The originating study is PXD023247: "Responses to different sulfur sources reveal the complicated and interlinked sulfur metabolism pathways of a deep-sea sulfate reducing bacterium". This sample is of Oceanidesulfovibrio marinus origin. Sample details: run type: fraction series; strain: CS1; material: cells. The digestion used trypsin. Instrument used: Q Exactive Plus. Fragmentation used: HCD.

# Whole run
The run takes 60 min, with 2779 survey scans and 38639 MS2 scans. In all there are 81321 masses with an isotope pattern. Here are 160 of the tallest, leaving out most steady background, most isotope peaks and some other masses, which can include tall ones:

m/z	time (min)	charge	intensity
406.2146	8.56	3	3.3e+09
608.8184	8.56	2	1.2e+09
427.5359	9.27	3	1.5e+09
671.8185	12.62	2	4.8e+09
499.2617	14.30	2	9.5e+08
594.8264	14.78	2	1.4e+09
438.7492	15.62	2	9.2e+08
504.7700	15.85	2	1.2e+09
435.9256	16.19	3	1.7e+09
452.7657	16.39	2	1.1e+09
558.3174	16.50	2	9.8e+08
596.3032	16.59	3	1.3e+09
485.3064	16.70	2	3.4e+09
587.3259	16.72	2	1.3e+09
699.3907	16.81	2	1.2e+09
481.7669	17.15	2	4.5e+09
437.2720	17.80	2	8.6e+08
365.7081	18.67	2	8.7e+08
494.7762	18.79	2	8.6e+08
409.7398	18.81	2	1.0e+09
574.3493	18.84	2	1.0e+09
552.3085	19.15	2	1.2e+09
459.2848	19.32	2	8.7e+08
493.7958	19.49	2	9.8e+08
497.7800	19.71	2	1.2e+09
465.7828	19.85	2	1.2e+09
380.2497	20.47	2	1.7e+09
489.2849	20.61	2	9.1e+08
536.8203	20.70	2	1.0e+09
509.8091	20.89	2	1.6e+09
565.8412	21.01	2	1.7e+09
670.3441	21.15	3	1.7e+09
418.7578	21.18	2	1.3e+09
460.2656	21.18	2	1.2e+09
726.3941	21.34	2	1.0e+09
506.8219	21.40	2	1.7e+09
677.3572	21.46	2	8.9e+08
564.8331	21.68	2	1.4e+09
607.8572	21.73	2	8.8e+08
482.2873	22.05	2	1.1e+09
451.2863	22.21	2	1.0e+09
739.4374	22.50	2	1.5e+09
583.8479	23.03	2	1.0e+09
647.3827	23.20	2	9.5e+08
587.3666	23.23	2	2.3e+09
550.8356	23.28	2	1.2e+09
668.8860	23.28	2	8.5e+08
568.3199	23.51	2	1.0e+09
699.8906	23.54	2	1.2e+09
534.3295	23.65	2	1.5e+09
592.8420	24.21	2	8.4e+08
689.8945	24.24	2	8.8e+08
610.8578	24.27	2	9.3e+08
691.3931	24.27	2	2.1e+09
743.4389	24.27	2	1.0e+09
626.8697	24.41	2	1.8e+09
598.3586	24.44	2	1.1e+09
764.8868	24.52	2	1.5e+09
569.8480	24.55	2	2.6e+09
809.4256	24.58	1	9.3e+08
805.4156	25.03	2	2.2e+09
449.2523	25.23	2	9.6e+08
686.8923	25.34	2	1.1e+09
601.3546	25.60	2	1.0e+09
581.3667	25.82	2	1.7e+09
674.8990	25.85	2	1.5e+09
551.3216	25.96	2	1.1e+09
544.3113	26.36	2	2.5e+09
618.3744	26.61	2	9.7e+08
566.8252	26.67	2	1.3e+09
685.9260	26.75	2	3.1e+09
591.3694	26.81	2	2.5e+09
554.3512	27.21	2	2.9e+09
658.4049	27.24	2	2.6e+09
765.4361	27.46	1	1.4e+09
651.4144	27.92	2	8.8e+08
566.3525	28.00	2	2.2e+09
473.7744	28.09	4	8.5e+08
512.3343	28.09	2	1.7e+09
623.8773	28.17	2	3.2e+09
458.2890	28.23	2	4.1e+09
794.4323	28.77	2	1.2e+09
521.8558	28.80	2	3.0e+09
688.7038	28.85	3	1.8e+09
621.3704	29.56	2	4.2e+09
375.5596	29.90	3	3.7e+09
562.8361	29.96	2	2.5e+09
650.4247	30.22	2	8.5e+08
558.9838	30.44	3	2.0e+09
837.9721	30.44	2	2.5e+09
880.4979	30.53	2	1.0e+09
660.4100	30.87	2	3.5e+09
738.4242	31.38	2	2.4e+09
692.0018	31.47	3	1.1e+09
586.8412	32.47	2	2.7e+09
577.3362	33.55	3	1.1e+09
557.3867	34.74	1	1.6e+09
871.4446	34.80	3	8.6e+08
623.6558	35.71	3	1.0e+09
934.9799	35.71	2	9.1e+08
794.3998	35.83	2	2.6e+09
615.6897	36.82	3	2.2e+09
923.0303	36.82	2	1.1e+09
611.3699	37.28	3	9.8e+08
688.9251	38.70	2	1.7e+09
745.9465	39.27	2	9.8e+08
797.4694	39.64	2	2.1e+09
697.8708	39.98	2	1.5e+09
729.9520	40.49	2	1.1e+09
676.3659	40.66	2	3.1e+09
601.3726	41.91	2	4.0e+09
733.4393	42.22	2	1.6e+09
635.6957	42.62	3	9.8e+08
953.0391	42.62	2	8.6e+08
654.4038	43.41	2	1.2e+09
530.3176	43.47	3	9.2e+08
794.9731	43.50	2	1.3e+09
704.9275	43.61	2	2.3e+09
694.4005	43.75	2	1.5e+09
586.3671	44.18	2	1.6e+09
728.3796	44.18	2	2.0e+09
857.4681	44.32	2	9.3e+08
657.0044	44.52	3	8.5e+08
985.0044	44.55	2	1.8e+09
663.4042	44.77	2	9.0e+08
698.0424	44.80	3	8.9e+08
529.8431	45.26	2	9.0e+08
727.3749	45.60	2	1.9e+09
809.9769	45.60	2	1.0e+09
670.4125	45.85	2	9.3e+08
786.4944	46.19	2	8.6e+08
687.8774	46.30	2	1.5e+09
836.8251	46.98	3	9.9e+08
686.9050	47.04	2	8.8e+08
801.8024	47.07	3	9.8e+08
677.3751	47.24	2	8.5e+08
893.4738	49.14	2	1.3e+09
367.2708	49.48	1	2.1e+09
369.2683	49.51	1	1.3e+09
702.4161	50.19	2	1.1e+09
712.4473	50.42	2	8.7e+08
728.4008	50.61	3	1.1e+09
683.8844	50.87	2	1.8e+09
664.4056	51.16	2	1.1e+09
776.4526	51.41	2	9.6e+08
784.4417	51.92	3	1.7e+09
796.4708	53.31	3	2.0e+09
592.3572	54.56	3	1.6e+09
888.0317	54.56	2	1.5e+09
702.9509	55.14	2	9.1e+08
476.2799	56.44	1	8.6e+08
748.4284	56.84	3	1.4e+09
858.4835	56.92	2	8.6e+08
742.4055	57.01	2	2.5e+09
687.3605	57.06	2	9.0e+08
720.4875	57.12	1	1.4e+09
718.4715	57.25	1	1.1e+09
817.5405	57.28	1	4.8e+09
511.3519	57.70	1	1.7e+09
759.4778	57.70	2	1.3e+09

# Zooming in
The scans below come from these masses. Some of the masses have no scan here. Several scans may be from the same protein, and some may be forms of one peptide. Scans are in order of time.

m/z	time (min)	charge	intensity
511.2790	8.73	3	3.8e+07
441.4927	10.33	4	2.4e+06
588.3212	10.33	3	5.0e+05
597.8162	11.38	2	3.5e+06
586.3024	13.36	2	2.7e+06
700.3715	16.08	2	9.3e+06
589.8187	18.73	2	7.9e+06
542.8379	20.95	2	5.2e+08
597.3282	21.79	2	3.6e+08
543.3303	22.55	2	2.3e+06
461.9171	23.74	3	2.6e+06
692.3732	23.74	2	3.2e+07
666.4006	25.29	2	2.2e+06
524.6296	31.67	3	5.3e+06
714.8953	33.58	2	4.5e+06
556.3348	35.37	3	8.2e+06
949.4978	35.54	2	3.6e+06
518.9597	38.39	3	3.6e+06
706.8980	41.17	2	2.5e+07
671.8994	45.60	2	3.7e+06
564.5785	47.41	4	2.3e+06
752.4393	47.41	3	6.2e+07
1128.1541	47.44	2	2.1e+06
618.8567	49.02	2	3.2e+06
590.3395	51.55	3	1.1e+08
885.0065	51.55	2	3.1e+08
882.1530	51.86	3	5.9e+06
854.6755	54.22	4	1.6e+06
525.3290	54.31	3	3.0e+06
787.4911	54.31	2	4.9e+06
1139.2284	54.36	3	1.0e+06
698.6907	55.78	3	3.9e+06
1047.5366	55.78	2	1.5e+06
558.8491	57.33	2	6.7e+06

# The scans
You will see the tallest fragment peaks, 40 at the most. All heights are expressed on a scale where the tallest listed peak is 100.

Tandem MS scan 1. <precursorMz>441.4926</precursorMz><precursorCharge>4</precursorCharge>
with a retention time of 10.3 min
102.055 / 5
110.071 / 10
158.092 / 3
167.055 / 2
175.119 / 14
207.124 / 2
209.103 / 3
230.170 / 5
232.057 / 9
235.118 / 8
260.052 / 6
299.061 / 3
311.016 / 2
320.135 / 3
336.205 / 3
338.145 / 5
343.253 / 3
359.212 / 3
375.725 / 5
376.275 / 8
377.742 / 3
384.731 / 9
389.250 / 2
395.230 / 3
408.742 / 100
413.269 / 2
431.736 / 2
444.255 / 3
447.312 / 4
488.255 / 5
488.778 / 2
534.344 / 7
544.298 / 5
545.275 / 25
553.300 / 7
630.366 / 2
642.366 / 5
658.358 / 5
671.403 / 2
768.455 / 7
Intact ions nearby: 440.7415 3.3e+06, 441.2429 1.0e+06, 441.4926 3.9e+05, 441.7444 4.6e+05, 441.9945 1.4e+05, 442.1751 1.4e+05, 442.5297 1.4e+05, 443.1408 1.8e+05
Ions assigned:
- 102.055: Imm-E
- 110.071: Imm-H
- 230.170: cleaved tag
- 320.135: int(EAH-18)
- 336.205: y4^2
- 338.145: int(EAH)
- 359.212: b1
- 375.725: y5-18^2
- 376.275: y1
- 384.731: y5^2
- 444.255: y6-18^2
- 447.312: y2
- 488.255: b2
- 488.778: y7^2
- 534.344: y3
- 544.298: y8-18^2
- 545.275: b3
- 553.300: y8^2
- 630.366: a4
- 658.358: b4
- 671.403: y4
- 768.455: y5
Ranking:
1) (+229.16)-EEGIEAHPHSAK(+229.16) (confidence 0.99)

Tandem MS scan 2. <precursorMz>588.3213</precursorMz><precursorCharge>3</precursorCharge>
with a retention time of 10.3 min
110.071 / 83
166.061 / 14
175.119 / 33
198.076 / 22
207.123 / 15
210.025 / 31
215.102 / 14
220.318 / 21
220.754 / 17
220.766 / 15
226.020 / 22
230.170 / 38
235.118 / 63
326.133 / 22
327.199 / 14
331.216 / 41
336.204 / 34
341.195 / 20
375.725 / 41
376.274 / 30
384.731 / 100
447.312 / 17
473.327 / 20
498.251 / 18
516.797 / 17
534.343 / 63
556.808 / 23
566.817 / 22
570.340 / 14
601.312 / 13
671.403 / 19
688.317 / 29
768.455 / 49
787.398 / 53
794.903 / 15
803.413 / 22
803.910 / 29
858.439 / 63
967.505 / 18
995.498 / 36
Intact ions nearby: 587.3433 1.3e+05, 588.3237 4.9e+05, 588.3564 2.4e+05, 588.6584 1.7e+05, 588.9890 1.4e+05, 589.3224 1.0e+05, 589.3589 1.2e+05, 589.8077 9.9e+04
The same neutral mass as scan 1, in a different charge state and at about the same time. Shared peaks include scan 1's y1, y2, y3, y4, y4^2, y5 and y5^2.
Ions assigned:
- 110.071: Imm-H
- 207.123: int(HP-28)
- 230.170: cleaved tag
- 235.118: int(HP)
- 327.199: y4-18^2
- 331.216: a1
- 336.204: y4^2
- 375.725: y5-18^2
- 376.274: y1
- 384.731: y5^2
- 447.312: y2
- 498.251: b7^2
- 534.343: y3
- 671.403: y4
- 768.455: y5
- 787.398: b5
- 858.439: b6
- 967.505: a7
- 995.498: b7
Ranking:
1) (+229.16)-EEGIEAHPHSAK(+229.16) (confidence 0.99)

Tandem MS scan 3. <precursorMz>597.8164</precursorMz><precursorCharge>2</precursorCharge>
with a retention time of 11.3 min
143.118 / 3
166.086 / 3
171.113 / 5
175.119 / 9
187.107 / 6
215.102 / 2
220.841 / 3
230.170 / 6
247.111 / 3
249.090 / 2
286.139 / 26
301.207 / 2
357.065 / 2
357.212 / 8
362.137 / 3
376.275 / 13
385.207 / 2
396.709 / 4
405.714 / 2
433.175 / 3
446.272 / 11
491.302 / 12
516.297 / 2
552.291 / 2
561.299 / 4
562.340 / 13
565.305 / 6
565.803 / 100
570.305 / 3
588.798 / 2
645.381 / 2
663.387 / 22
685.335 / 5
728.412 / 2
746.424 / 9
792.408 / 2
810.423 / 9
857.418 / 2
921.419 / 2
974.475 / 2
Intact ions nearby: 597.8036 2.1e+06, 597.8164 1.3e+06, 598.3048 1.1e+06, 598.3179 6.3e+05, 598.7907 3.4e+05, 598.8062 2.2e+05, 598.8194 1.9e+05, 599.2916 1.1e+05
Ions assigned:
- 143.118: a2
- 171.113: b2
- 230.170: cleaved tag
- 286.139: b3
- 357.212: a4
- 362.137: int(DVM(+15.99))
- 376.275: y1
- 385.207: b4
- 396.709: y5-18^2
- 405.714: y5^2
- 433.175: int(ADVM(+15.99))
- 491.302: y2
- 562.340: y3
- 645.381: y4-18
- 663.387: y4
- 746.424: y5-64
- 792.408: y5-18
- 810.423: y5
Ranking:
1) VADVM(+15.99)TADK(+229.16) (confidence 0.99)

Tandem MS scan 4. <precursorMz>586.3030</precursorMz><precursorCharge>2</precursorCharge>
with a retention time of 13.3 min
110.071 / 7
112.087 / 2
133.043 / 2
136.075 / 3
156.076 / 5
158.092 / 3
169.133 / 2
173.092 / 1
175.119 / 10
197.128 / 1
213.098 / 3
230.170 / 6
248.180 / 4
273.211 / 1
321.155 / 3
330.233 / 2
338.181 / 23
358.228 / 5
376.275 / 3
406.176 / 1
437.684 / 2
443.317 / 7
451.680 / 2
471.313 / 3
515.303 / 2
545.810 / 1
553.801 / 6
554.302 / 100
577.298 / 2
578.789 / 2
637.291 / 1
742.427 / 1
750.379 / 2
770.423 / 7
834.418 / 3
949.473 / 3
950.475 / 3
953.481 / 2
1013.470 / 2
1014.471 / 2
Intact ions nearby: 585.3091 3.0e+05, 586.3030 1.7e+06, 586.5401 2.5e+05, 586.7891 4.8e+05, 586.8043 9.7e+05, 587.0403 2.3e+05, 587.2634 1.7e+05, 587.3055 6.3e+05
Ions assigned:
- 112.087: Imm-R-17
- 136.075: Imm-Y
- 158.092: y1-17
- 175.119: y1
- 230.170: cleaved tag
- 321.155: y2-17
- 330.233: a1
- 338.181: y2
- 358.228: b1
- 443.317: a2
- 471.313: b2
- 554.302: prec-64^2
- 577.298: prec-18^2
- 637.291: y5-64
- 750.379: y6-64
- 770.423: b5-64
- 834.418: b5
Ranking:
1) (+229.16)-QIM(+15.99)SEYR (confidence 0.98)

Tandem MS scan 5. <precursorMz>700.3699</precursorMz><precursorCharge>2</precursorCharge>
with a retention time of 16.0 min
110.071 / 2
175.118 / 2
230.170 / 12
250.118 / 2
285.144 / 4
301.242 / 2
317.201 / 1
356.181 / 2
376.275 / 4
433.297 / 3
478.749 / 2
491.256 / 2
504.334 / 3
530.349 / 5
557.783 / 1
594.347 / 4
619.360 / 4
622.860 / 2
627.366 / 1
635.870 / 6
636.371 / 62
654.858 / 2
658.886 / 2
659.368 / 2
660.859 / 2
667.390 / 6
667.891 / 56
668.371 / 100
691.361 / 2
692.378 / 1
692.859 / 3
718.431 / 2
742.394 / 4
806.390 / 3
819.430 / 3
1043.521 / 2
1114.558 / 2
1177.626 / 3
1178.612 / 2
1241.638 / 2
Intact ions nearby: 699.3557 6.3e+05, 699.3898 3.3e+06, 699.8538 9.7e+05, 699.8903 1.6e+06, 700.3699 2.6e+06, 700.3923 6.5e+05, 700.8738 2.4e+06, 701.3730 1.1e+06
Ions assigned:
- 230.170: cleaved tag
- 376.275: y1
- 530.349: y3-64
- 594.347: y3
- 627.366: b5-64
- 668.371: prec-64^2
- 691.361: b5
- 742.394: b6-64
- 806.390: b6
Ranking:
1) (+229.16)-GM(+15.99)GSIDAM(+15.99)K(+229.16) (confidence 0.90)

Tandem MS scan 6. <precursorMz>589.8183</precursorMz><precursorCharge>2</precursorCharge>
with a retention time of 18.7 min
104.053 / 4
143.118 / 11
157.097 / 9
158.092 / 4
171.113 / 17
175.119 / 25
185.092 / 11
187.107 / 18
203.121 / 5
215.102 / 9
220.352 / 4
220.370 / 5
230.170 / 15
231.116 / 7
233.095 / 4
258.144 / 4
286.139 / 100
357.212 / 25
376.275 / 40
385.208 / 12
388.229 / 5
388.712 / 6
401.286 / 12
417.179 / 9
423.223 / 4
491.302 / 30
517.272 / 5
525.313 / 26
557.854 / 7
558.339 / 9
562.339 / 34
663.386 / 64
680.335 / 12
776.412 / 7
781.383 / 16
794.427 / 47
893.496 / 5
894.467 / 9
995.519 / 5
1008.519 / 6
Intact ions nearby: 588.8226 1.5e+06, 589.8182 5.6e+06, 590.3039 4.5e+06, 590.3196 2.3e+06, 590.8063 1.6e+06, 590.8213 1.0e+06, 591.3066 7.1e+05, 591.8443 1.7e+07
Compared with scan 3, the neutral mass is about 16.00 Da lighter. Shared peaks include that scan's b2, b3, b4, y1, y2, y3 and y4. Shifted by that mass: scan 3's y5 to 794.427.
Ions assigned:
- 104.053: Imm-M
- 143.118: a2
- 171.113: b2
- 187.107: int(DV-28)
- 203.121: int(VM-28)
- 215.102: int(DV)
- 230.170: cleaved tag
- 231.116: int(VM)
- 233.095: int(MT)
- 258.144: a3
- 286.139: b3
- 357.212: a4
- 376.275: y1
- 385.208: b4
- 388.712: y5-18^2
- 417.179: int(ADVM)
- 491.302: y2
- 562.339: y3
- 663.386: y4
- 776.412: y5-18
- 794.427: y5
- 893.496: y6
- 1008.519: y7
Ranking:
1) VADVMTADK(+229.16) (confidence 0.99)

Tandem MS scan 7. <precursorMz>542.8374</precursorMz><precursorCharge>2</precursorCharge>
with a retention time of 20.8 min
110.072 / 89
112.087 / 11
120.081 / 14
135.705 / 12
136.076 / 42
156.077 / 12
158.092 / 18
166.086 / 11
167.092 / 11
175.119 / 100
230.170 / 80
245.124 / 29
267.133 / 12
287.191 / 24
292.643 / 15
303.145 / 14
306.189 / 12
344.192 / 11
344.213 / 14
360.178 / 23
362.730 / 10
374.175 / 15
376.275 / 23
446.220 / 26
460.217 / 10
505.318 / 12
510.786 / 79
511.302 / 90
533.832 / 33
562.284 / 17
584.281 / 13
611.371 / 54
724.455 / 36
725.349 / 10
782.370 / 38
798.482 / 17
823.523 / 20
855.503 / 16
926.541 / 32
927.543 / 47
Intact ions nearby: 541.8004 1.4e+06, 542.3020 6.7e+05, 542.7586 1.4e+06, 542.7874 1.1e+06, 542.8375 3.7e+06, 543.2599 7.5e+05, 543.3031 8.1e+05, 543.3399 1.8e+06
Ions assigned:
- 112.087: Imm-R-17
- 158.092: y1-17
- 175.119: y1
- 230.170: cleaved tag
- 245.124: y2-17
- 287.191: b1
- 344.192: y3-17
- 533.832: prec-18^2
- 611.371: b4
- 724.455: b5
- 798.482: y7
- 823.523: b6
Ranking:
1) (+229.16)-GPQVIVSR (confidence 0.99)

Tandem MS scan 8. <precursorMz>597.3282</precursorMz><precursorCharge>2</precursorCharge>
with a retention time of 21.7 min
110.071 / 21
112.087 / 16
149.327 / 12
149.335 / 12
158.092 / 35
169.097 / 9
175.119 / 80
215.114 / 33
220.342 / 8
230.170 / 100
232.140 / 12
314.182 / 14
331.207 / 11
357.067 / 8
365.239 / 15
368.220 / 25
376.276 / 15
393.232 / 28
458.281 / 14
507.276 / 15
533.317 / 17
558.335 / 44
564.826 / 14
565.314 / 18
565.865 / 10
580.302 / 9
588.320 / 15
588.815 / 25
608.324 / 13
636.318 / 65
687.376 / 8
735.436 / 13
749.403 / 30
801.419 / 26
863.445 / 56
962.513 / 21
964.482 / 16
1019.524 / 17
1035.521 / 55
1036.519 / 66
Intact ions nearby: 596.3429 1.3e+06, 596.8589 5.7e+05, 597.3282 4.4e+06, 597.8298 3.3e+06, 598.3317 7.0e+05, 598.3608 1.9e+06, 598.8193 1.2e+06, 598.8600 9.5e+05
Ions assigned:
- 112.087: Imm-R-17
- 158.092: y1-17
- 175.119: y1
- 215.114: y2-17
- 230.170: cleaved tag
- 232.140: y2
- 314.182: y3-17
- 331.207: y3
- 365.239: a1
- 393.232: b1
- 507.276: b2
- 558.335: y5
- 588.320: prec-18^2
- 588.815: prec-17^2
- 608.324: a3
- 636.318: b3
- 687.376: y6
- 749.403: b4
- 801.419: y7
- 863.445: b5
- 962.513: b6
Ranking:
1) (+229.16)-YNELNVGR (confidence 0.99)

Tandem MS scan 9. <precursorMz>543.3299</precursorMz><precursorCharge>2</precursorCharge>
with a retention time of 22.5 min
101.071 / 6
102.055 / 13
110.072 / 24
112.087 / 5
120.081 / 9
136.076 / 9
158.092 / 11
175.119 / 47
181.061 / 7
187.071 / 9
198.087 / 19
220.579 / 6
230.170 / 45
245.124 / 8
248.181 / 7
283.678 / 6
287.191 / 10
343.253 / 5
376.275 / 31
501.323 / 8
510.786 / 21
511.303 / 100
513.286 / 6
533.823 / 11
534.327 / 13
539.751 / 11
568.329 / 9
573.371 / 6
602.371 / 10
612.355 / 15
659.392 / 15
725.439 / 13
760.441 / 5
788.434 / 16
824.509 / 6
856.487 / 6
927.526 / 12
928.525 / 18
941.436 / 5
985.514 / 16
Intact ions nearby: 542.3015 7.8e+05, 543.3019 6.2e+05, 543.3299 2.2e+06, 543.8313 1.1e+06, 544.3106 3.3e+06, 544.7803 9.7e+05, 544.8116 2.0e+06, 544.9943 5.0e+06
Relative to scan 7, this peptide measures about 0.98 Da heavier. The peaks in common include that scan's b1 and y1. Moved by the same mass: that scan's b4 to 612.355, b5 to 725.439, b6 to 824.509.
Ions assigned:
- 112.087: Imm-R-17
- 158.092: y1-17
- 175.119: y1
- 230.170: cleaved tag
- 245.124: y2-17
- 287.191: b1
- 513.286: b3
- 534.327: prec-18^2
- 573.371: y5
- 612.355: b4
- 725.439: b5
- 824.509: b6
Ranking:
1) (+229.16)-GPQ(+0.98)VIVSR (confidence 0.98)

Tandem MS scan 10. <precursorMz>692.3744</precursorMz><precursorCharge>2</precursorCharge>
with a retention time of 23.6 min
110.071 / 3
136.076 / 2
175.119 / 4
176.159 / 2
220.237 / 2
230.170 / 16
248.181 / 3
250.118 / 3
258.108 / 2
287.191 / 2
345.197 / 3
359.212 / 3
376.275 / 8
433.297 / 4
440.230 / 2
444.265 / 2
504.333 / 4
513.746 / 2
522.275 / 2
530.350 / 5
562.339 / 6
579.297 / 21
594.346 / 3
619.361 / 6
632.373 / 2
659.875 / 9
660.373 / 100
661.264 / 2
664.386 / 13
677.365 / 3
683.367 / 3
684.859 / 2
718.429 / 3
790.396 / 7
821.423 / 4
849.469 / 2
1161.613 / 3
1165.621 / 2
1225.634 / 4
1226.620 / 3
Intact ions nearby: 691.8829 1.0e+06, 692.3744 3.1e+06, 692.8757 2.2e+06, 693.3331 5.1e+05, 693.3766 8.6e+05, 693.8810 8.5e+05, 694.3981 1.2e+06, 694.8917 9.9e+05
Compared with scan 5, the neutral mass is about 15.99 Da lighter. The peaks in common include that scan's y1 and y3. Shifted by that mass: scan 5's b6 to 790.396.
Ions assigned:
- 230.170: cleaved tag
- 287.191: b1
- 376.275: y1
- 530.350: y3-64
- 594.346: y3
- 660.373: prec-64^2
- 683.367: prec-18^2
- 790.396: b6
Ranking:
1) (+229.16)-GMGSIDAM(+15.99)K(+229.16) (confidence 0.90)

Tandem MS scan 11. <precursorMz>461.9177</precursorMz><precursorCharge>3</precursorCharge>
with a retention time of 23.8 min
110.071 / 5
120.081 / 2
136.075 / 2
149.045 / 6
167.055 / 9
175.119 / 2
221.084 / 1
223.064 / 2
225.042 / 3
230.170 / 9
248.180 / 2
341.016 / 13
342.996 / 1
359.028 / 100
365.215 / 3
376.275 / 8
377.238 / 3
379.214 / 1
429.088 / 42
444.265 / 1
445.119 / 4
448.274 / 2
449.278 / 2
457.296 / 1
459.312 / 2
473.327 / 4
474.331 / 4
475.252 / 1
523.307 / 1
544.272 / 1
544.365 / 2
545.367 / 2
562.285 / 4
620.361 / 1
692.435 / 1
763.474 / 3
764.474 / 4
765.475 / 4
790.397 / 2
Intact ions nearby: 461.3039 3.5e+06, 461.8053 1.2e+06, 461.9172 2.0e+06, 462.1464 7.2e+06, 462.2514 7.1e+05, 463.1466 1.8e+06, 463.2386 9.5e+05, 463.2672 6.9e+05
Ions assigned:
- 230.170: cleaved tag
- 376.275: y1
- 459.312: y2-64
- 475.252: b3
- 523.307: y2
- 544.272: b4-18
- 562.285: b4
- 790.397: b6
Ranking:
1) (+229.16)-GMGSIDAM(+15.99)K(+229.16) (confidence 0.90)

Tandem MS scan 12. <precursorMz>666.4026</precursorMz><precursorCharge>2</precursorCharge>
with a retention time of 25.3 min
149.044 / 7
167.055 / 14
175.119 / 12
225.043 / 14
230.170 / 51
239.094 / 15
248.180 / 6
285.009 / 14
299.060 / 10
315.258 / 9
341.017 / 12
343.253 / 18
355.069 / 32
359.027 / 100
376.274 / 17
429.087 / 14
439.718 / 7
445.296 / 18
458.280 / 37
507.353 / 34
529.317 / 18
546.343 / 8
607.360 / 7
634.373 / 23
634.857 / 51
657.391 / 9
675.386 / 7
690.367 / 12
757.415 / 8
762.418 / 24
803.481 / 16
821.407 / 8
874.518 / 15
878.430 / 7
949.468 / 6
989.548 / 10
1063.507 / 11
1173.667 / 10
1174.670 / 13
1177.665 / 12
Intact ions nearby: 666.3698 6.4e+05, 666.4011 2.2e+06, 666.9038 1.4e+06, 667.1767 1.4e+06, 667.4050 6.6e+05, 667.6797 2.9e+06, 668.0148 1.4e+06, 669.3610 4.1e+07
Ions assigned:
- 230.170: cleaved tag
- 315.258: a1
- 343.253: b1
- 376.274: y1
- 445.296: y2-18
- 458.280: b2
- 529.317: b3
- 607.360: y4
- 657.391: prec-18^2
- 803.481: y6
- 874.518: y7
- 989.548: y8
Ranking:
1) (+229.16)-IDAPVSGSK(+229.16) (confidence 0.99)

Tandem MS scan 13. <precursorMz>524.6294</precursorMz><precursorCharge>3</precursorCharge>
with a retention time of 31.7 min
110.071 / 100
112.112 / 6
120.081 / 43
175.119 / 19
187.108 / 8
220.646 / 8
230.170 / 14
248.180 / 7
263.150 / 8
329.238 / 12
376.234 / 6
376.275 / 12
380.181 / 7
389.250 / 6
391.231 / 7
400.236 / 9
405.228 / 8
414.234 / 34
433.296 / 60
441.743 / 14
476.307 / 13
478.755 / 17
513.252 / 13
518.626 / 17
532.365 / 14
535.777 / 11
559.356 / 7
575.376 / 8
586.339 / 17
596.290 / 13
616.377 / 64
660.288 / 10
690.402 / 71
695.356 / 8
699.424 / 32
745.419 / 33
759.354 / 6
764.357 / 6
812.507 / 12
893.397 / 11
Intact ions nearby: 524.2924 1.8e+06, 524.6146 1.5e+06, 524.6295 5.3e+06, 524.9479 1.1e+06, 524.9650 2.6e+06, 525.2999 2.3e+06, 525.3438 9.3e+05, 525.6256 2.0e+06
Ions assigned:
- 110.071: Imm-H
- 175.119: y1
- 230.170: cleaved tag
- 380.181: y7^2
- 513.252: y5
- 586.339: b4
- 596.290: y6-64
- 660.288: y6
- 695.356: y7-64
- 699.424: b5
- 759.354: y7
- 812.507: b6
Ranking:
1) (+229.16)-LDAGLIVM(+15.99)GSHGR via the M+1 peak (confidence 0.90)

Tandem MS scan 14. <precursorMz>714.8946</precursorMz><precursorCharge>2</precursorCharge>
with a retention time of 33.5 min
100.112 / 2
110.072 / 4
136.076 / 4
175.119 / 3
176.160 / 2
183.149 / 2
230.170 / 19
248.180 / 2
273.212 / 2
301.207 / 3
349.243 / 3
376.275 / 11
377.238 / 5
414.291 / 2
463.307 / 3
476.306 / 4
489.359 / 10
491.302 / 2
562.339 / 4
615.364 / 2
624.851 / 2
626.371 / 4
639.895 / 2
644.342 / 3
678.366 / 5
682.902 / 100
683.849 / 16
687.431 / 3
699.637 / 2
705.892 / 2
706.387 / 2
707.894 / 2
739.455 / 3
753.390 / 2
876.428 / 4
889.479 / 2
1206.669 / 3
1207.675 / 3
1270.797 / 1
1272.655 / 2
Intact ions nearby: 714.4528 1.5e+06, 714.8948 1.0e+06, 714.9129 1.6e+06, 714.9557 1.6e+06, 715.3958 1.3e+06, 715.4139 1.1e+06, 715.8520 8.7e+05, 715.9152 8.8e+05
Ions assigned:
- 230.170: cleaved tag
- 349.243: a1
- 376.275: y1
- 377.238: b1
- 476.306: b2
- 489.359: y2
- 678.366: b4
- 705.892: prec-18^2
- 706.387: prec-17^2
- 876.428: b6-64
- 889.479: y6-64
Ranking:
1) (+229.16)-FVSDM(+15.99)DLK(+229.16) (confidence 0.99)

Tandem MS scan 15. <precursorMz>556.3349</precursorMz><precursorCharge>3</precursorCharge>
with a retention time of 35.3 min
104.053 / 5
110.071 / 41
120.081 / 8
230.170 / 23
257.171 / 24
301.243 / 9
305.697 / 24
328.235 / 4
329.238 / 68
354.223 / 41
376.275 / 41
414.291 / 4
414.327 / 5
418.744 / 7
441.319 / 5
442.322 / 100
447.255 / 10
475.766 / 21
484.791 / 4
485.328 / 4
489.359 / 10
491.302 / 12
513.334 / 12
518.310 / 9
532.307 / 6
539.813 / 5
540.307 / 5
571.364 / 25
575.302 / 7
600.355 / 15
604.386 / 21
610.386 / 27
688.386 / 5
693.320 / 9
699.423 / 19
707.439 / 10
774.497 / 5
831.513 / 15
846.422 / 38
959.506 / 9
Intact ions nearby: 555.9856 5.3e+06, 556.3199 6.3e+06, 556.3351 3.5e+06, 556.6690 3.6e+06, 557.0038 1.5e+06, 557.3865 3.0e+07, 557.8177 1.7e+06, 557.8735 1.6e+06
Ions assigned:
- 110.071: Imm-H
- 230.170: cleaved tag
- 376.275: y1
- 418.744: b5^2
- 447.255: b6^2
- 475.766: b7^2
- 484.791: y7^2
- 491.302: y2
- 532.307: b8^2
- 539.813: y8-18^2
- 540.307: y8-17^2
- 571.364: b3
- 604.386: y3
- 699.423: b4
- 774.497: y5
- 831.513: y6
Ranking:
1) (+229.16)-LIDQHGGILDK(+229.16) (confidence 0.99)
Looks chimeric with: (+229.16)-ALADMDLPPHK(+229.16) (3+), giving b2 414.291, b3 485.328, y2 513.334, b4 600.355, y3 610.386, y4 707.439, b6 846.422, b7 959.506

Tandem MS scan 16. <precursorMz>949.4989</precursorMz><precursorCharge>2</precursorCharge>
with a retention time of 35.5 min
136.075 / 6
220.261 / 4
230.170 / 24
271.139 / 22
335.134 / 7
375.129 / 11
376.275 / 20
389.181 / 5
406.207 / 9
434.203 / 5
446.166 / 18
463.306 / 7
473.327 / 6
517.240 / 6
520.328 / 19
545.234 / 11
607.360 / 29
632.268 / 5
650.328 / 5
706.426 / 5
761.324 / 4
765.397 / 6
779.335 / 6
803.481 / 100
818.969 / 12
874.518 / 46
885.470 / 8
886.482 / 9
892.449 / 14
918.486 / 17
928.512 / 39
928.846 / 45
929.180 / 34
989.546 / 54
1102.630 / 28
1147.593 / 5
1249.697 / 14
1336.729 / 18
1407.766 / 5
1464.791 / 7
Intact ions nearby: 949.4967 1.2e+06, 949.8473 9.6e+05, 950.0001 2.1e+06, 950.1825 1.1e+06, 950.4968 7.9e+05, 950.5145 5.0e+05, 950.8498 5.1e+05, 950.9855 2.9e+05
Compared with scan 12, the neutral mass is about 566.19 Da heavier. Shared peaks include scan 12's y1, y4, y6, y7 and y8.
Ions assigned:
- 136.075: Imm-Y
- 230.170: cleaved tag
- 271.139: b3
- 335.134: int(GNY)
- 376.275: y1
- 406.207: a4
- 434.203: b4
- 463.306: y2
- 520.328: y3
- 545.234: b6-17
- 607.360: y4
- 632.268: b7-17
- 706.426: y5
- 779.335: b8-17
- 803.481: y6
- 874.518: y7
- 989.546: y8
- 1102.630: y9
- 1249.697: y10
- 1336.729: y11
- 1407.766: y12
- 1464.791: y13
Ranking:
1) VGNYGASFIDAPVSGSK(+229.16) (confidence 0.99)

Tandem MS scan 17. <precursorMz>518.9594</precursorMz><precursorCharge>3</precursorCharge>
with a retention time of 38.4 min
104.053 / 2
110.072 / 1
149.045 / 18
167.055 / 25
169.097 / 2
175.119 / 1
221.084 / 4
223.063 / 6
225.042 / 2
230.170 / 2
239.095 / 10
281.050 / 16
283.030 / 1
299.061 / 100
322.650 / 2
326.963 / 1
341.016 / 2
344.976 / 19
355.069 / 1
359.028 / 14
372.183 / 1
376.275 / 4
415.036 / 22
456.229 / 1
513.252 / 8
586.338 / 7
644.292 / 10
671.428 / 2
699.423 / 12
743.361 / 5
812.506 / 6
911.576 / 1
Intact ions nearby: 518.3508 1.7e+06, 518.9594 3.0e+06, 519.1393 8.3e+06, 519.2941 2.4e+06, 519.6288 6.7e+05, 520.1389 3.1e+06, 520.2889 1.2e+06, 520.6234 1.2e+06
Ions assigned:
- 104.053: Imm-M
- 110.072: Imm-H
- 175.119: y1
- 230.170: cleaved tag
- 322.650: y6^2
- 372.183: y7^2
- 456.229: y4
- 513.252: y5
- 586.338: b4
- 644.292: y6
- 671.428: a5
- 699.423: b5
- 743.361: y7
- 812.506: b6
- 911.576: b7
Ranking:
1) (+229.16)-LDAGLIVMGSHGR (confidence 0.99)

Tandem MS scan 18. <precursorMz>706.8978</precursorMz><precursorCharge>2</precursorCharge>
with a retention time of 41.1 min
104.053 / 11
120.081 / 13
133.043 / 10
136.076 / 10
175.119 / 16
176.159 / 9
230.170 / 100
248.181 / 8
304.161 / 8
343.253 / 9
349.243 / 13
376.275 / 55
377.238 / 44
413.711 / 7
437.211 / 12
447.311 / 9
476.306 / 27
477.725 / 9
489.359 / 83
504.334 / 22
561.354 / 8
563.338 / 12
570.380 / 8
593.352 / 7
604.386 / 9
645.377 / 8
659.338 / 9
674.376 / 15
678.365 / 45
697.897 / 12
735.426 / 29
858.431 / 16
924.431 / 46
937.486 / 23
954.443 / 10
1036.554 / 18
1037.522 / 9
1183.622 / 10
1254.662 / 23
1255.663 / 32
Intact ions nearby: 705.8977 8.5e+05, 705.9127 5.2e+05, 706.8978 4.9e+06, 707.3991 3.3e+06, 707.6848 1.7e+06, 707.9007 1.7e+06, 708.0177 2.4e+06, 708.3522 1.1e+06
Relative to scan 14, this peptide measures about 15.99 Da lighter. Recurring here: scan 14's b1, b2, b4, y1 and y2.
Ions assigned:
- 104.053: Imm-M
- 120.081: Imm-F
- 230.170: cleaved tag
- 349.243: a1
- 376.275: y1
- 377.238: b1
- 476.306: b2
- 489.359: y2
- 563.338: b3
- 604.386: y3
- 678.365: b4
- 697.897: prec-18^2
- 735.426: y4
- 924.431: b6
- 937.486: y6
- 1036.554: y7
- 1037.522: b7
Ranking:
1) (+229.16)-FVSDMDLK(+229.16) (confidence 0.99)

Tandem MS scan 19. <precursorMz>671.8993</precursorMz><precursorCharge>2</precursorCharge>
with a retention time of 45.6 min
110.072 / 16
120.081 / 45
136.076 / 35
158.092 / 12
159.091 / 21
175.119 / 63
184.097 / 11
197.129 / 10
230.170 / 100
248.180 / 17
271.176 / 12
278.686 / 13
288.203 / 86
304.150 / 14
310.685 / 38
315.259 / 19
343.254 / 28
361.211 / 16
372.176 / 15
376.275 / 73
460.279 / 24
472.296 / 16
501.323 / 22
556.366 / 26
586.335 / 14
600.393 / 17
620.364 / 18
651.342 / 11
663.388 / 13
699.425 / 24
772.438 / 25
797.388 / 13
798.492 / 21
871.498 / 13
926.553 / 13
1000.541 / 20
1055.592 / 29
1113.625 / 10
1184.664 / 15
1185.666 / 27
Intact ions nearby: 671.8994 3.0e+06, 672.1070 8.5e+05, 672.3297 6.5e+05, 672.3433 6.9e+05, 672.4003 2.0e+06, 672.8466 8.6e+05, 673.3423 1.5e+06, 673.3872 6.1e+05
Ions assigned:
- 158.092: y1-17
- 175.119: y1
- 230.170: cleaved tag
- 271.176: y2-17
- 288.203: y2
- 315.259: a1
- 343.254: b1
- 472.296: b2
- 586.335: b3
- 663.388: prec-17^2
- 699.425: b4
- 798.492: b5
- 871.498: y7
- 926.553: b6
- 1000.541: y8
- 1055.592: b7
Ranking:
1) (+229.16)-IQ(+0.98)NIVQELR (confidence 0.99)

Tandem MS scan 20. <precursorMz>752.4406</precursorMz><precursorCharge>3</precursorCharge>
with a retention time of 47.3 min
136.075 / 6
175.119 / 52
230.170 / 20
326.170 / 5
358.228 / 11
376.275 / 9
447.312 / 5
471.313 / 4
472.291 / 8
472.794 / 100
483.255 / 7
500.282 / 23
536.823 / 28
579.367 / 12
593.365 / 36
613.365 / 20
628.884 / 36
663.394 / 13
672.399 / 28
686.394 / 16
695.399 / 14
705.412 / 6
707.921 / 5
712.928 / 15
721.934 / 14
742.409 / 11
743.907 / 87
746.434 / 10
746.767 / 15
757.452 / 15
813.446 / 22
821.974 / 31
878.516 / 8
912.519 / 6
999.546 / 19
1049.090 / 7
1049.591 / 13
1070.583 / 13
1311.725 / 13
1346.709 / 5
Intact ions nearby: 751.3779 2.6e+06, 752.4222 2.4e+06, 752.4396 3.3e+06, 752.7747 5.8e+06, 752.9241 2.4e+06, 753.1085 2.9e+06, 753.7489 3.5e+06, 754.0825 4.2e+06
Ions assigned:
- 175.119: y1
- 230.170: cleaved tag
- 326.170: int(PID)
- 472.794: b4^2
- 483.255: y4-17
- 500.282: y4
- 536.823: b5^2
- 593.365: b6^2
- 613.365: y5
- 628.884: b7^2
- 663.394: b8-18^2
- 672.399: b8^2
- 712.928: b9-18^2
- 721.934: b9^2
- 742.409: y6
- 746.434: prec-18^3
- 746.767: prec-17^3
- 757.452: b10^2
- 813.446: y7
- 821.974: b11^2
- 878.516: b12^2
- 912.519: y8
- 999.546: y9
- 1070.583: y10
- 1311.725: y12
Ranking:
1) (+229.16)-EK(+229.16)LDQLASVAEIPIDR (confidence 0.98)

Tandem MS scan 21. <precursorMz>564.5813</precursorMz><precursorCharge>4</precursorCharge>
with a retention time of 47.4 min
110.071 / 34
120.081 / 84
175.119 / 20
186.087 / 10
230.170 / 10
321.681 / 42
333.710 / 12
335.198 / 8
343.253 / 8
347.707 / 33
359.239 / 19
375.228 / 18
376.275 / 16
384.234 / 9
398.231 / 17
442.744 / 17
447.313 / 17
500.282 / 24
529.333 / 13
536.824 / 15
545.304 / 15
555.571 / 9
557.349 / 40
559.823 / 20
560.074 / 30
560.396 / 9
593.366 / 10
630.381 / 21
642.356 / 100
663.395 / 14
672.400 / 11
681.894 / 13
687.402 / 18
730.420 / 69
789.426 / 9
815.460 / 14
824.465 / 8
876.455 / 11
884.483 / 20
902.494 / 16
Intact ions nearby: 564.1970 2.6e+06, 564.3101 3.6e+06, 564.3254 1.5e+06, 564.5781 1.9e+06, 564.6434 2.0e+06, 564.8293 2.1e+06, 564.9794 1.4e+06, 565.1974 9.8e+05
The same neutral mass as scan 20, in a different charge state and at about the same time. Recurring here: scan 20's b5^2, b6^2, b8^2, y1 and y4.
Ions assigned:
- 175.119: y1
- 230.170: cleaved tag
- 500.282: y4
- 536.824: b5^2
- 560.074: prec-18^4
- 593.366: b6^2
- 663.395: b8-18^2
- 672.400: b8^2
Ranking:
1) (+229.16)-EK(+229.16)LDQLASVAEIPIDR (confidence 0.90)
Looks chimeric with: (+229.16)-LWTGQSFPADLAR (3+), giving y3 359.239, b2 529.333, y5 545.304, b3 630.381, y6 642.356, b4 687.402, y7 789.426, b5 815.460, y8 876.455, b6 902.494

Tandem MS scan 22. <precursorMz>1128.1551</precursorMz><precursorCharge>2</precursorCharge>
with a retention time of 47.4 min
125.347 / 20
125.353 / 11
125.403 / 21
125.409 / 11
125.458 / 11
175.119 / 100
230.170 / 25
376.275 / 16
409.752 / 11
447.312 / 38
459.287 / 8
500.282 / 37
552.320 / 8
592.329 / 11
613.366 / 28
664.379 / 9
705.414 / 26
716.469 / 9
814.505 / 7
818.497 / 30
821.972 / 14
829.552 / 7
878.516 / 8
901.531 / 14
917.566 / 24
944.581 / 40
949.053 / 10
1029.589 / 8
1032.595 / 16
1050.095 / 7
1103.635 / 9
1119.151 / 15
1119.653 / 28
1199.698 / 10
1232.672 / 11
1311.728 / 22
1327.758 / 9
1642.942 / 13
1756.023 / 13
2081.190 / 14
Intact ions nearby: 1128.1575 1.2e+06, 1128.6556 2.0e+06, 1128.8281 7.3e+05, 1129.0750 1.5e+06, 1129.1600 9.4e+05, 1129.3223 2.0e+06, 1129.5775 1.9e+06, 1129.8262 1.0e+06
Same neutral mass as scan 20, at another charge and at about the same time. Recurring here: that scan's b11^2, b12^2, y1, y4, y5 and y12.
Ions assigned:
- 175.119: y1
- 230.170: cleaved tag
- 500.282: y4
- 613.366: y5
- 716.469: b2
- 821.972: b11^2
- 829.552: b3
- 878.516: b12^2
- 944.581: b4
- 949.053: y15^2
- 1119.151: prec-18^2
- 1119.653: prec-18^2 iso1
- 1311.728: y12
- 1642.942: b11
- 1756.023: b12
- 2081.190: b15
Ranking:
1) (+229.16)-EK(+229.16)LDQLASVAEIPIDR (confidence 0.99)

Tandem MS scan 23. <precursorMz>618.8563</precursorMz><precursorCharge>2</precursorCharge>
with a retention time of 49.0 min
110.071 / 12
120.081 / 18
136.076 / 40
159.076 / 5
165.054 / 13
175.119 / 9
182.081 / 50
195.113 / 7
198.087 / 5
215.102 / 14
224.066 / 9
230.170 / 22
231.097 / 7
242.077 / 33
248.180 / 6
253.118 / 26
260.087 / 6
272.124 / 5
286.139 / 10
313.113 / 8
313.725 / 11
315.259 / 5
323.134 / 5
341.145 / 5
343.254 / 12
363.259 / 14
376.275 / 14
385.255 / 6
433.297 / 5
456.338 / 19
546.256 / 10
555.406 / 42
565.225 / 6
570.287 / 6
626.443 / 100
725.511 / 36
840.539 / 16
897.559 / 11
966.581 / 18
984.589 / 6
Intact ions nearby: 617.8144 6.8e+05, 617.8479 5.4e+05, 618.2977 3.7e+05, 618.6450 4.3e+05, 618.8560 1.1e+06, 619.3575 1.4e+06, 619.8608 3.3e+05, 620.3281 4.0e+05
Ions assigned:
- 136.076: Imm-Y
- 159.076: int(SA)
- 182.081: y1
- 215.102: int(VD)
- 230.170: cleaved tag
- 242.077: int(DGS-18)
- 253.118: y2
- 260.087: int(DGS)
- 272.124: int(VDG)
- 286.139: int(AVD)
- 315.259: a1
- 343.254: b1
- 456.338: b2
- 555.406: b3
- 626.443: b4
- 725.511: b5
- 840.539: b6
- 897.559: b7
- 966.581: b8-18
- 984.589: b8
Ranking:
1) (+229.16)-ILVAVDGSAY (confidence 0.99)

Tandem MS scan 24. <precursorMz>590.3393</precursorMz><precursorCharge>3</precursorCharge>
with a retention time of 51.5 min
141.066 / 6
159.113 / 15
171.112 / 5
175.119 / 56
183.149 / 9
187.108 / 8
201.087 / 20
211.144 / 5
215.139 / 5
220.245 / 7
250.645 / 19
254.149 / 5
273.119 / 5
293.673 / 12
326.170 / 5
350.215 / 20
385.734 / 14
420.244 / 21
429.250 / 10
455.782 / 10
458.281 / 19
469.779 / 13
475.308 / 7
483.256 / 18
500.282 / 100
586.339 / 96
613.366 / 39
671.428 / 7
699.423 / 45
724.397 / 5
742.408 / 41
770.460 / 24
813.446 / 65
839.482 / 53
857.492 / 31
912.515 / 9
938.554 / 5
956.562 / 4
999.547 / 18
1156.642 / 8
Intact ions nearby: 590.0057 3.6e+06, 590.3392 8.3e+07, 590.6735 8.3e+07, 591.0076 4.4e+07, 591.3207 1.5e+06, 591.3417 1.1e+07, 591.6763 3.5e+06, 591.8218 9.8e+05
Compared with scan 22, this peptide measures about 486.30 Da lighter. Shared peaks include scan 22's y1, y4 and y5. Shifted by that mass: scan 22's b4 to 458.281 (b2 here), b11 to 1156.642 (b9 here).
Ions assigned:
- 159.113: int(SV-28)
- 171.112: int(VA)
- 175.119: y1
- 183.149: int(IP-28)
- 187.108: int(SV)
- 201.087: int(AE)
- 211.144: int(IP)
- 250.645: y4^2
- 273.119: y2-17
- 326.170: int(PID)
- 458.281: b2
- 483.256: y4-17
- 500.282: y4
- 586.339: b3
- 613.366: y5
- 671.428: a4
- 699.423: b4
- 724.397: y6-18
- 742.408: y6
- 770.460: b5
- 813.446: y7
- 839.482: b6-18
- 857.492: b6
- 912.515: y8
- 938.554: b7-18
- 956.562: b7
- 999.547: y9
- 1156.642: b9
Ranking:
1) (+229.16)-LDQLASVAEIPIDR (confidence 0.99)

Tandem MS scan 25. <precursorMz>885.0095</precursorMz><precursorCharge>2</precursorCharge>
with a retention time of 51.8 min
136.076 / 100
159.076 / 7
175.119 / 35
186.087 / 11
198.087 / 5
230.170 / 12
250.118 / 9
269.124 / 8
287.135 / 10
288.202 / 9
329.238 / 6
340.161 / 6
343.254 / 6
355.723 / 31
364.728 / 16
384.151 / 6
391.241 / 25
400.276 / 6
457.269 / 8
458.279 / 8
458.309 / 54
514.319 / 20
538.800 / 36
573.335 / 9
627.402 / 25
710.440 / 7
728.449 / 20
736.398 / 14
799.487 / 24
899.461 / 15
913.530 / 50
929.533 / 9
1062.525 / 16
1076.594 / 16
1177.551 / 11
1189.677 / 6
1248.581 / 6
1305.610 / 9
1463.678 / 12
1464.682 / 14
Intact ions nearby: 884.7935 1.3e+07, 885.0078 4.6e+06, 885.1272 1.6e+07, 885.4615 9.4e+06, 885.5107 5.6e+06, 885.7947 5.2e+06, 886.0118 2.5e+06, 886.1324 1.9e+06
Against scan 22, the neutral mass is about 486.29 Da lighter. The peaks in common include that scan's y1. Moved by the same mass: that scan's b3 to 343.254 (b1 here), b4 to 458.279 (b2 here).
Ions assigned:
- 175.119: y1
- 230.170: cleaved tag
- 343.254: b1
- 458.279: b2
Ranking:
1) (+229.16)-LDQLASVAEIPIDR (confidence 0.60)

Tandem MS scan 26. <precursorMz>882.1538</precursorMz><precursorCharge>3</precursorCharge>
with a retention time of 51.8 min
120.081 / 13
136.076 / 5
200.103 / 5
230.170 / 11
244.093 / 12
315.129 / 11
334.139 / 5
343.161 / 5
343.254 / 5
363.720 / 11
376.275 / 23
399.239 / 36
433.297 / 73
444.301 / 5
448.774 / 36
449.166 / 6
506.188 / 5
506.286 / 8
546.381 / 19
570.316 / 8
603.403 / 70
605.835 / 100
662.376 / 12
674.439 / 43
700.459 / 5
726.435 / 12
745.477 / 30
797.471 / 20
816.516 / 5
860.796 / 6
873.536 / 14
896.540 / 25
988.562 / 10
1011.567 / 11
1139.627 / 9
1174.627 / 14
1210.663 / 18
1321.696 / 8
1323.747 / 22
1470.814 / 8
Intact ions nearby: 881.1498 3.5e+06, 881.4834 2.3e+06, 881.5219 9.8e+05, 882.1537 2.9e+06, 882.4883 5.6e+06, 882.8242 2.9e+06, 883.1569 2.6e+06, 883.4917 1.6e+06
Ions assigned:
- 120.081: Imm-F
- 200.103: int(QA)
- 230.170: cleaved tag
- 244.093: int(DQ)
- 315.129: int(DQA)
- 334.139: int(FGE)
- 343.161: int(VDQ)
- 343.254: b1
- 376.275: y1
- 433.297: y2
- 444.301: b2
- 449.166: int(FGED)
- 546.381: y3
- 603.403: y4
- 674.439: y5
- 726.435: b5
- 745.477: y6
- 797.471: b6
- 816.516: y7
- 873.536: y8
- 896.540: b7
- 988.562: y9
- 1011.567: b8
- 1139.627: b9
- 1174.627: y11
- 1210.663: b10
- 1321.696: y12
- 1323.747: b11
- 1470.814: b12
Ranking:
1) (+229.16)-LTGPQAVDQALFGEDGAAAGLGK(+229.16) (confidence 0.99)

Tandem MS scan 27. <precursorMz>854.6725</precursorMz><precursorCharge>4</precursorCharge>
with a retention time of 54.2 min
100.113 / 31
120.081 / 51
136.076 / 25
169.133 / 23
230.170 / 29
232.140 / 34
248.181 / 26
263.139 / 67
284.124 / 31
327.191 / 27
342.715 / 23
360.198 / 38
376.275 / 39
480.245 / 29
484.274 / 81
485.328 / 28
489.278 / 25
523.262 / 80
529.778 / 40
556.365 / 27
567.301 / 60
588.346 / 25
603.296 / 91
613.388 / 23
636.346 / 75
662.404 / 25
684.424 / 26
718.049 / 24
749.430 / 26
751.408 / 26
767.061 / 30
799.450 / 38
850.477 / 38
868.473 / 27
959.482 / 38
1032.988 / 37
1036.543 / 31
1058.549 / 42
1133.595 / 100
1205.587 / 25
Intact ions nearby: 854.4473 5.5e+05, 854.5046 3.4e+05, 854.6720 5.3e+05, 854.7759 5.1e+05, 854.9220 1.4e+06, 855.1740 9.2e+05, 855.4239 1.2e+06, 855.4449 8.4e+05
Ions assigned:
- 120.081: Imm-F
- 136.076: Imm-Y
- 230.170: cleaved tag
- 232.140: y2
- 284.124: int(PGE)
- 360.198: y3
- 485.328: b3
- 523.262: y4
- 556.365: b4
- 567.301: y10^2
- 613.388: b5
- 636.346: y5
- 684.424: b6
- 749.430: y6
- 799.450: b7
- 850.477: y7
- 959.482: b8
- 1036.543: y9
- 1058.549: b9
- 1133.595: y10
- 1205.587: b10
Ranking:
1) (+229.16)-AIAAGADC(+57.02)VM(+15.99)IGSLFAGTDESPGETILYQGR (confidence 0.99)

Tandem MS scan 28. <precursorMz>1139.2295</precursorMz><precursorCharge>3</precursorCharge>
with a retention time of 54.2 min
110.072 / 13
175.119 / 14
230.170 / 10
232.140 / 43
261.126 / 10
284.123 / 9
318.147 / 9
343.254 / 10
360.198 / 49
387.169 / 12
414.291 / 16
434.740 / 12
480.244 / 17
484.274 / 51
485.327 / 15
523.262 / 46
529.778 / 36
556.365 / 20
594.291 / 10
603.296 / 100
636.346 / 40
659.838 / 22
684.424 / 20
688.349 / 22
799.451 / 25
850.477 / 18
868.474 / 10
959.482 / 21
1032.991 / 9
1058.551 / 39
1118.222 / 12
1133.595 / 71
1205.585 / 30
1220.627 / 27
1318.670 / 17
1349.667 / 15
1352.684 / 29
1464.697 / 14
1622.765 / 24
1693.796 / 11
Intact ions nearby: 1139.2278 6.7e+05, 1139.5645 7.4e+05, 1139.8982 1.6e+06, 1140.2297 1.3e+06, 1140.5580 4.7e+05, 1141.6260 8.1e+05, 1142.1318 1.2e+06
Same neutral mass as scan 27, in a different charge state and at about the same time. The peaks in common include that scan's b9, b10, y2, y3, y4, y5, y7 and y10.
Ions assigned:
- 175.119: y1
- 230.170: cleaved tag
- 232.140: y2
- 261.126: int(M(+15.99)I)
- 284.123: int(PGE)
- 318.147: int(M(+15.99)IG)
- 360.198: y3
- 414.291: b2
- 485.327: b3
- 523.262: y4
- 556.365: b4
- 636.346: y5
- 684.424: b6
- 799.451: b7
- 850.477: y7
- 959.482: b8
- 1058.551: b9
- 1133.595: y10
- 1205.585: b10
- 1220.627: y11
- 1318.670: b11
- 1349.667: y12
- 1464.697: y13
- 1622.765: y15
- 1693.796: y16
Ranking:
1) (+229.16)-AIAAGADC(+57.02)VM(+15.99)IGSLFAGTDESPGETILYQGR (confidence 0.99)

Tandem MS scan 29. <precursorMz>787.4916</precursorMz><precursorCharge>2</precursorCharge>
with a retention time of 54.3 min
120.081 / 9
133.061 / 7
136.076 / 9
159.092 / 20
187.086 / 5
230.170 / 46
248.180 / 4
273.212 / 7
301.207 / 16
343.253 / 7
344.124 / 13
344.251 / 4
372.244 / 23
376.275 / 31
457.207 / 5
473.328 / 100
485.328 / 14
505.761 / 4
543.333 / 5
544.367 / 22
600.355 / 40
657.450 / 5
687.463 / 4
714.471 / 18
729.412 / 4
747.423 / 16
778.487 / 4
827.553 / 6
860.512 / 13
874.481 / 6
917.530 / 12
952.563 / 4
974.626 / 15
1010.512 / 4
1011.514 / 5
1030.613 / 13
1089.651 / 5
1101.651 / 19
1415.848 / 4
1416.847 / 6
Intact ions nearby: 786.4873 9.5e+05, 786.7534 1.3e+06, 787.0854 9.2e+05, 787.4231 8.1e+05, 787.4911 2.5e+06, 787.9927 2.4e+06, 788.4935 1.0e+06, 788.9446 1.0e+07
Ions assigned:
- 120.081: Imm-F
- 230.170: cleaved tag
- 273.212: a1
- 301.207: b1
- 344.251: a2
- 372.244: b2
- 376.275: y1
- 473.328: y2
- 485.328: b3
- 544.367: y3
- 600.355: b4
- 657.450: y4
- 714.471: y5
- 729.412: b5-18
- 747.423: b5
- 778.487: prec-18^2
- 827.553: y6
- 860.512: b6
- 917.530: b7
- 974.626: y7
- 1030.613: b8
- 1089.651: y8
- 1101.651: b9
Ranking:
1) (+229.16)-AAIN(+0.98)FLGLAPK(+229.16) (confidence 0.99)

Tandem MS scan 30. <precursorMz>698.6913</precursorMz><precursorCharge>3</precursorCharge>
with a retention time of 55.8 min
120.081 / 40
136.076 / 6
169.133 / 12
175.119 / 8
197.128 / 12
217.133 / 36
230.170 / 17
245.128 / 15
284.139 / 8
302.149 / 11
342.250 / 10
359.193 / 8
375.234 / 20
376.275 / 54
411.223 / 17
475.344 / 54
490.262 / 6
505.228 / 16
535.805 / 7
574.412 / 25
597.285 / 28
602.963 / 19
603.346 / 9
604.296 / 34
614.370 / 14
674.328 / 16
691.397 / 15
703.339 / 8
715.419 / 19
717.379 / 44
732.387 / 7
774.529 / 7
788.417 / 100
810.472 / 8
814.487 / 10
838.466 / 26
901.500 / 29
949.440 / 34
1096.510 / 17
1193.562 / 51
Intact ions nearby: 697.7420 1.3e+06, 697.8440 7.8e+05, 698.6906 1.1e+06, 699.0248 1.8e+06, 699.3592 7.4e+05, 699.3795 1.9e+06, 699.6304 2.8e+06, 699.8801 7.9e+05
Ions assigned:
- 120.081: Imm-F
- 175.119: y1
- 217.133: int(PF-28)
- 230.170: cleaved tag
- 245.128: int(PF)
- 302.149: int(PFG)
- 375.234: y3
- 490.262: y4
- 505.228: b2
- 597.285: y10^2
- 603.346: y5
- 604.296: b3
- 717.379: b4
- 732.387: y6
- 788.417: b5
- 901.500: b6
- 949.440: y8
- 1096.510: y9
- 1193.562: y10
Ranking:
1) (+229.16)-C(+57.02)DVLAIPFGC(+57.02)ELDLSR (confidence 0.99)

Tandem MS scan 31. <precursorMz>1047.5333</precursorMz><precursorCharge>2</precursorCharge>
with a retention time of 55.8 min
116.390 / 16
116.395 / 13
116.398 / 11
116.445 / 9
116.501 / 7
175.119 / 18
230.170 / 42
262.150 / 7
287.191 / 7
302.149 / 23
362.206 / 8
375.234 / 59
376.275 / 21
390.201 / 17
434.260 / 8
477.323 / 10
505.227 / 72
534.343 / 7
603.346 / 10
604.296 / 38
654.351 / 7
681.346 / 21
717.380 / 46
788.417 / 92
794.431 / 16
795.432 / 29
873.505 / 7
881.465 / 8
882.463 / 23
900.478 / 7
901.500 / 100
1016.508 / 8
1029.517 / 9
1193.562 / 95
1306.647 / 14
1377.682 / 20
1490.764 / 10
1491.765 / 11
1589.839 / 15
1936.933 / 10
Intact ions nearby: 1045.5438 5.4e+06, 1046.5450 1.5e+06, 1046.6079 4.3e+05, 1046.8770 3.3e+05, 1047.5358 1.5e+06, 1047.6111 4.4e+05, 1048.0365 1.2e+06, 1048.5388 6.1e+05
The same neutral mass as scan 30, at another charge and at about the same time. The peaks in common include that scan's b3, b4, b5, b6, y1, y3, y5 and y10.
Ions assigned:
- 175.119: y1
- 230.170: cleaved tag
- 262.150: y2
- 302.149: int(PFG)
- 362.206: a1
- 375.234: y3
- 390.201: b1
- 505.227: b2
- 603.346: y5
- 604.296: b3
- 717.380: b4
- 788.417: b5
- 873.505: a6
- 901.500: b6
- 1193.562: y10
- 1306.647: y11
- 1377.682: y12
- 1490.764: y13
- 1491.765: y13 iso1
- 1589.839: y14
Ranking:
1) (+229.16)-C(+57.02)DVLAIPFGC(+57.02)ELDLSR (confidence 0.99)

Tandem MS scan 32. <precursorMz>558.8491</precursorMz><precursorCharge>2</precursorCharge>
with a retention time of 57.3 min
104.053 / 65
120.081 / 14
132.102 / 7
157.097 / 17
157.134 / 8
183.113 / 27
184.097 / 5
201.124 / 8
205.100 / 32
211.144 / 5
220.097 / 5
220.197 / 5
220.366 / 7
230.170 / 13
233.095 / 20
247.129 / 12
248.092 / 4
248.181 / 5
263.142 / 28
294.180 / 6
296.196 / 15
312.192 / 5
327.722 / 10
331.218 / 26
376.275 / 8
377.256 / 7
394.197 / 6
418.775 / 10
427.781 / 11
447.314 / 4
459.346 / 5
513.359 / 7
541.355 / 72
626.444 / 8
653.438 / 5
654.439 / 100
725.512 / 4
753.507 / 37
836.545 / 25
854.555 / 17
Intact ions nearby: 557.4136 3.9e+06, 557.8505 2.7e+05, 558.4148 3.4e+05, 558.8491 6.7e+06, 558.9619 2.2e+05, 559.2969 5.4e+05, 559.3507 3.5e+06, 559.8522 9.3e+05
Ions assigned:
- 104.053: Imm-M
- 132.102: y1
- 183.113: int(VT-18)
- 201.124: int(VT)
- 205.100: int(TM-28)
- 211.144: int(PI)
- 230.170: cleaved tag
- 233.095: int(TM)
- 263.142: y2
- 331.218: b1
- 513.359: a3
- 541.355: b3
- 626.444: a4
- 654.439: b4
- 725.512: a5
- 753.507: b5
- 836.545: b6-18
- 854.555: b6
Ranking:
1) (+229.16)-TPIIVTML (confidence 0.99)

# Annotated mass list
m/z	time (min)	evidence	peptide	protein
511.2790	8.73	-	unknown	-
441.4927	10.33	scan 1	(+229.16)-EEGIEAHPHSAK(+229.16)	UspA domain-containing protein (A0ABX6ND23)
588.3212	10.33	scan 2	(+229.16)-EEGIEAHPHSAK(+229.16)	UspA domain-containing protein (A0ABX6ND23)
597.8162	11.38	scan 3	VADVM(+15.99)TADK(+229.16)	guaB
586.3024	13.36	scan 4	(+229.16)-QIM(+15.99)SEYR	guaB
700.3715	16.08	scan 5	(+229.16)-GM(+15.99)GSIDAM(+15.99)K(+229.16)	guaB
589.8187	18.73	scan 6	VADVMTADK(+229.16)	guaB
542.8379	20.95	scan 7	(+229.16)-GPQVIVSR	nusA
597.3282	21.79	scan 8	(+229.16)-YNELNVGR	nusA
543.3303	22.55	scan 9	(+229.16)-GPQ(+0.98)VIVSR	nusA
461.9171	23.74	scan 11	(+229.16)-GMGSIDAM(+15.99)K(+229.16)	guaB
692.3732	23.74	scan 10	(+229.16)-GMGSIDAM(+15.99)K(+229.16)	guaB
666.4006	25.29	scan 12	(+229.16)-IDAPVSGSK(+229.16)	NAD(P)-dependent oxidoreductase (A0ABX6NF70)
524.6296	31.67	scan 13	(+229.16)-LDAGLIVM(+15.99)GSHGR via the M+1 peak	UspA domain-containing protein (A0ABX6ND23)
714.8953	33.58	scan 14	(+229.16)-FVSDM(+15.99)DLK(+229.16)	guaB
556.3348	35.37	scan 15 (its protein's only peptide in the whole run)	(+229.16)-LIDQHGGILDK(+229.16)	Guanylate cyclase domain-containing protein (A0A6P1ZMW5) (rests on one peptide)
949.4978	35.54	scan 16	VGNYGASFIDAPVSGSK(+229.16)	NAD(P)-dependent oxidoreductase (A0ABX6NF70)
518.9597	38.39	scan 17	(+229.16)-LDAGLIVMGSHGR	UspA domain-containing protein (A0ABX6ND23)
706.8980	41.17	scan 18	(+229.16)-FVSDMDLK(+229.16)	guaB
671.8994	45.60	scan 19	(+229.16)-IQ(+0.98)NIVQELR	nusA
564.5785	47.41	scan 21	(+229.16)-EK(+229.16)LDQLASVAEIPIDR	nusA
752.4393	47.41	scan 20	(+229.16)-EK(+229.16)LDQLASVAEIPIDR	nusA
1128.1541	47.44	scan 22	(+229.16)-EK(+229.16)LDQLASVAEIPIDR	nusA
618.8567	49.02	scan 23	(+229.16)-ILVAVDGSAY	UspA domain-containing protein (A0ABX6ND23)
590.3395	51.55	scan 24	(+229.16)-LDQLASVAEIPIDR	nusA
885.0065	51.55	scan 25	(+229.16)-LDQLASVAEIPIDR (uncertain)	nusA, if the peptide is right
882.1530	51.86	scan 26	(+229.16)-LTGPQAVDQALFGEDGAAAGLGK(+229.16)	NAD(P)-dependent oxidoreductase (A0ABX6NF70)
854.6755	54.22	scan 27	(+229.16)-AIAAGADC(+57.02)VM(+15.99)IGSLFAGTDESPGETILYQGR	guaB
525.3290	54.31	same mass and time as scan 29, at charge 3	(+229.16)-AAIN(+0.98)FLGLAPK(+229.16)	nusA
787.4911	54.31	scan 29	(+229.16)-AAIN(+0.98)FLGLAPK(+229.16)	nusA
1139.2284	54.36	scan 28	(+229.16)-AIAAGADC(+57.02)VM(+15.99)IGSLFAGTDESPGETILYQGR	guaB
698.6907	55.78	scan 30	(+229.16)-C(+57.02)DVLAIPFGC(+57.02)ELDLSR	UspA domain-containing protein (A0ABX6ND23)
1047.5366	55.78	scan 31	(+229.16)-C(+57.02)DVLAIPFGC(+57.02)ELDLSR	UspA domain-containing protein (A0ABX6ND23)
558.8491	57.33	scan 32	(+229.16)-TPIIVTML	NAD(P)-dependent oxidoreductase (A0ABX6NF70)

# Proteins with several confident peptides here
- Scans 1, 2, 13, 17, 23, 30 and 31: 4 peptides of UspA domain-containing protein (E8L03_05915, A0ABX6ND23). These scans cover residues 154-179, 240-251 and 265-277 of its 305 residues.
- Scans 3, 4, 5, 6, 10, 11, 14, 18, 27 and 28: 5 peptides of Inosine-5'-monophosphate dehydrogenase (guaB, A0A6P1ZEJ9). These scans cover residues 111-117, 140-156, 348-378 and 385-393 of its 489 residues.
- Scans 7, 8, 9, 19, 20, 21, 22, 24 and 29: 6 peptides of Transcription termination/antitermination protein NusA (nusA, A0A6P1ZGN3). These scans cover residues 191-198, 258-266, 343-366 and 402-412 of its 459 residues. Scan 25 may belong here too.
- Scans 12, 16, 26 and 32: 4 peptides of NAD(P)-dependent oxidoreductase (E8L03_10040, A0ABX6NF70). These scans cover residues 59-88 and 110-126 of its 290 residues.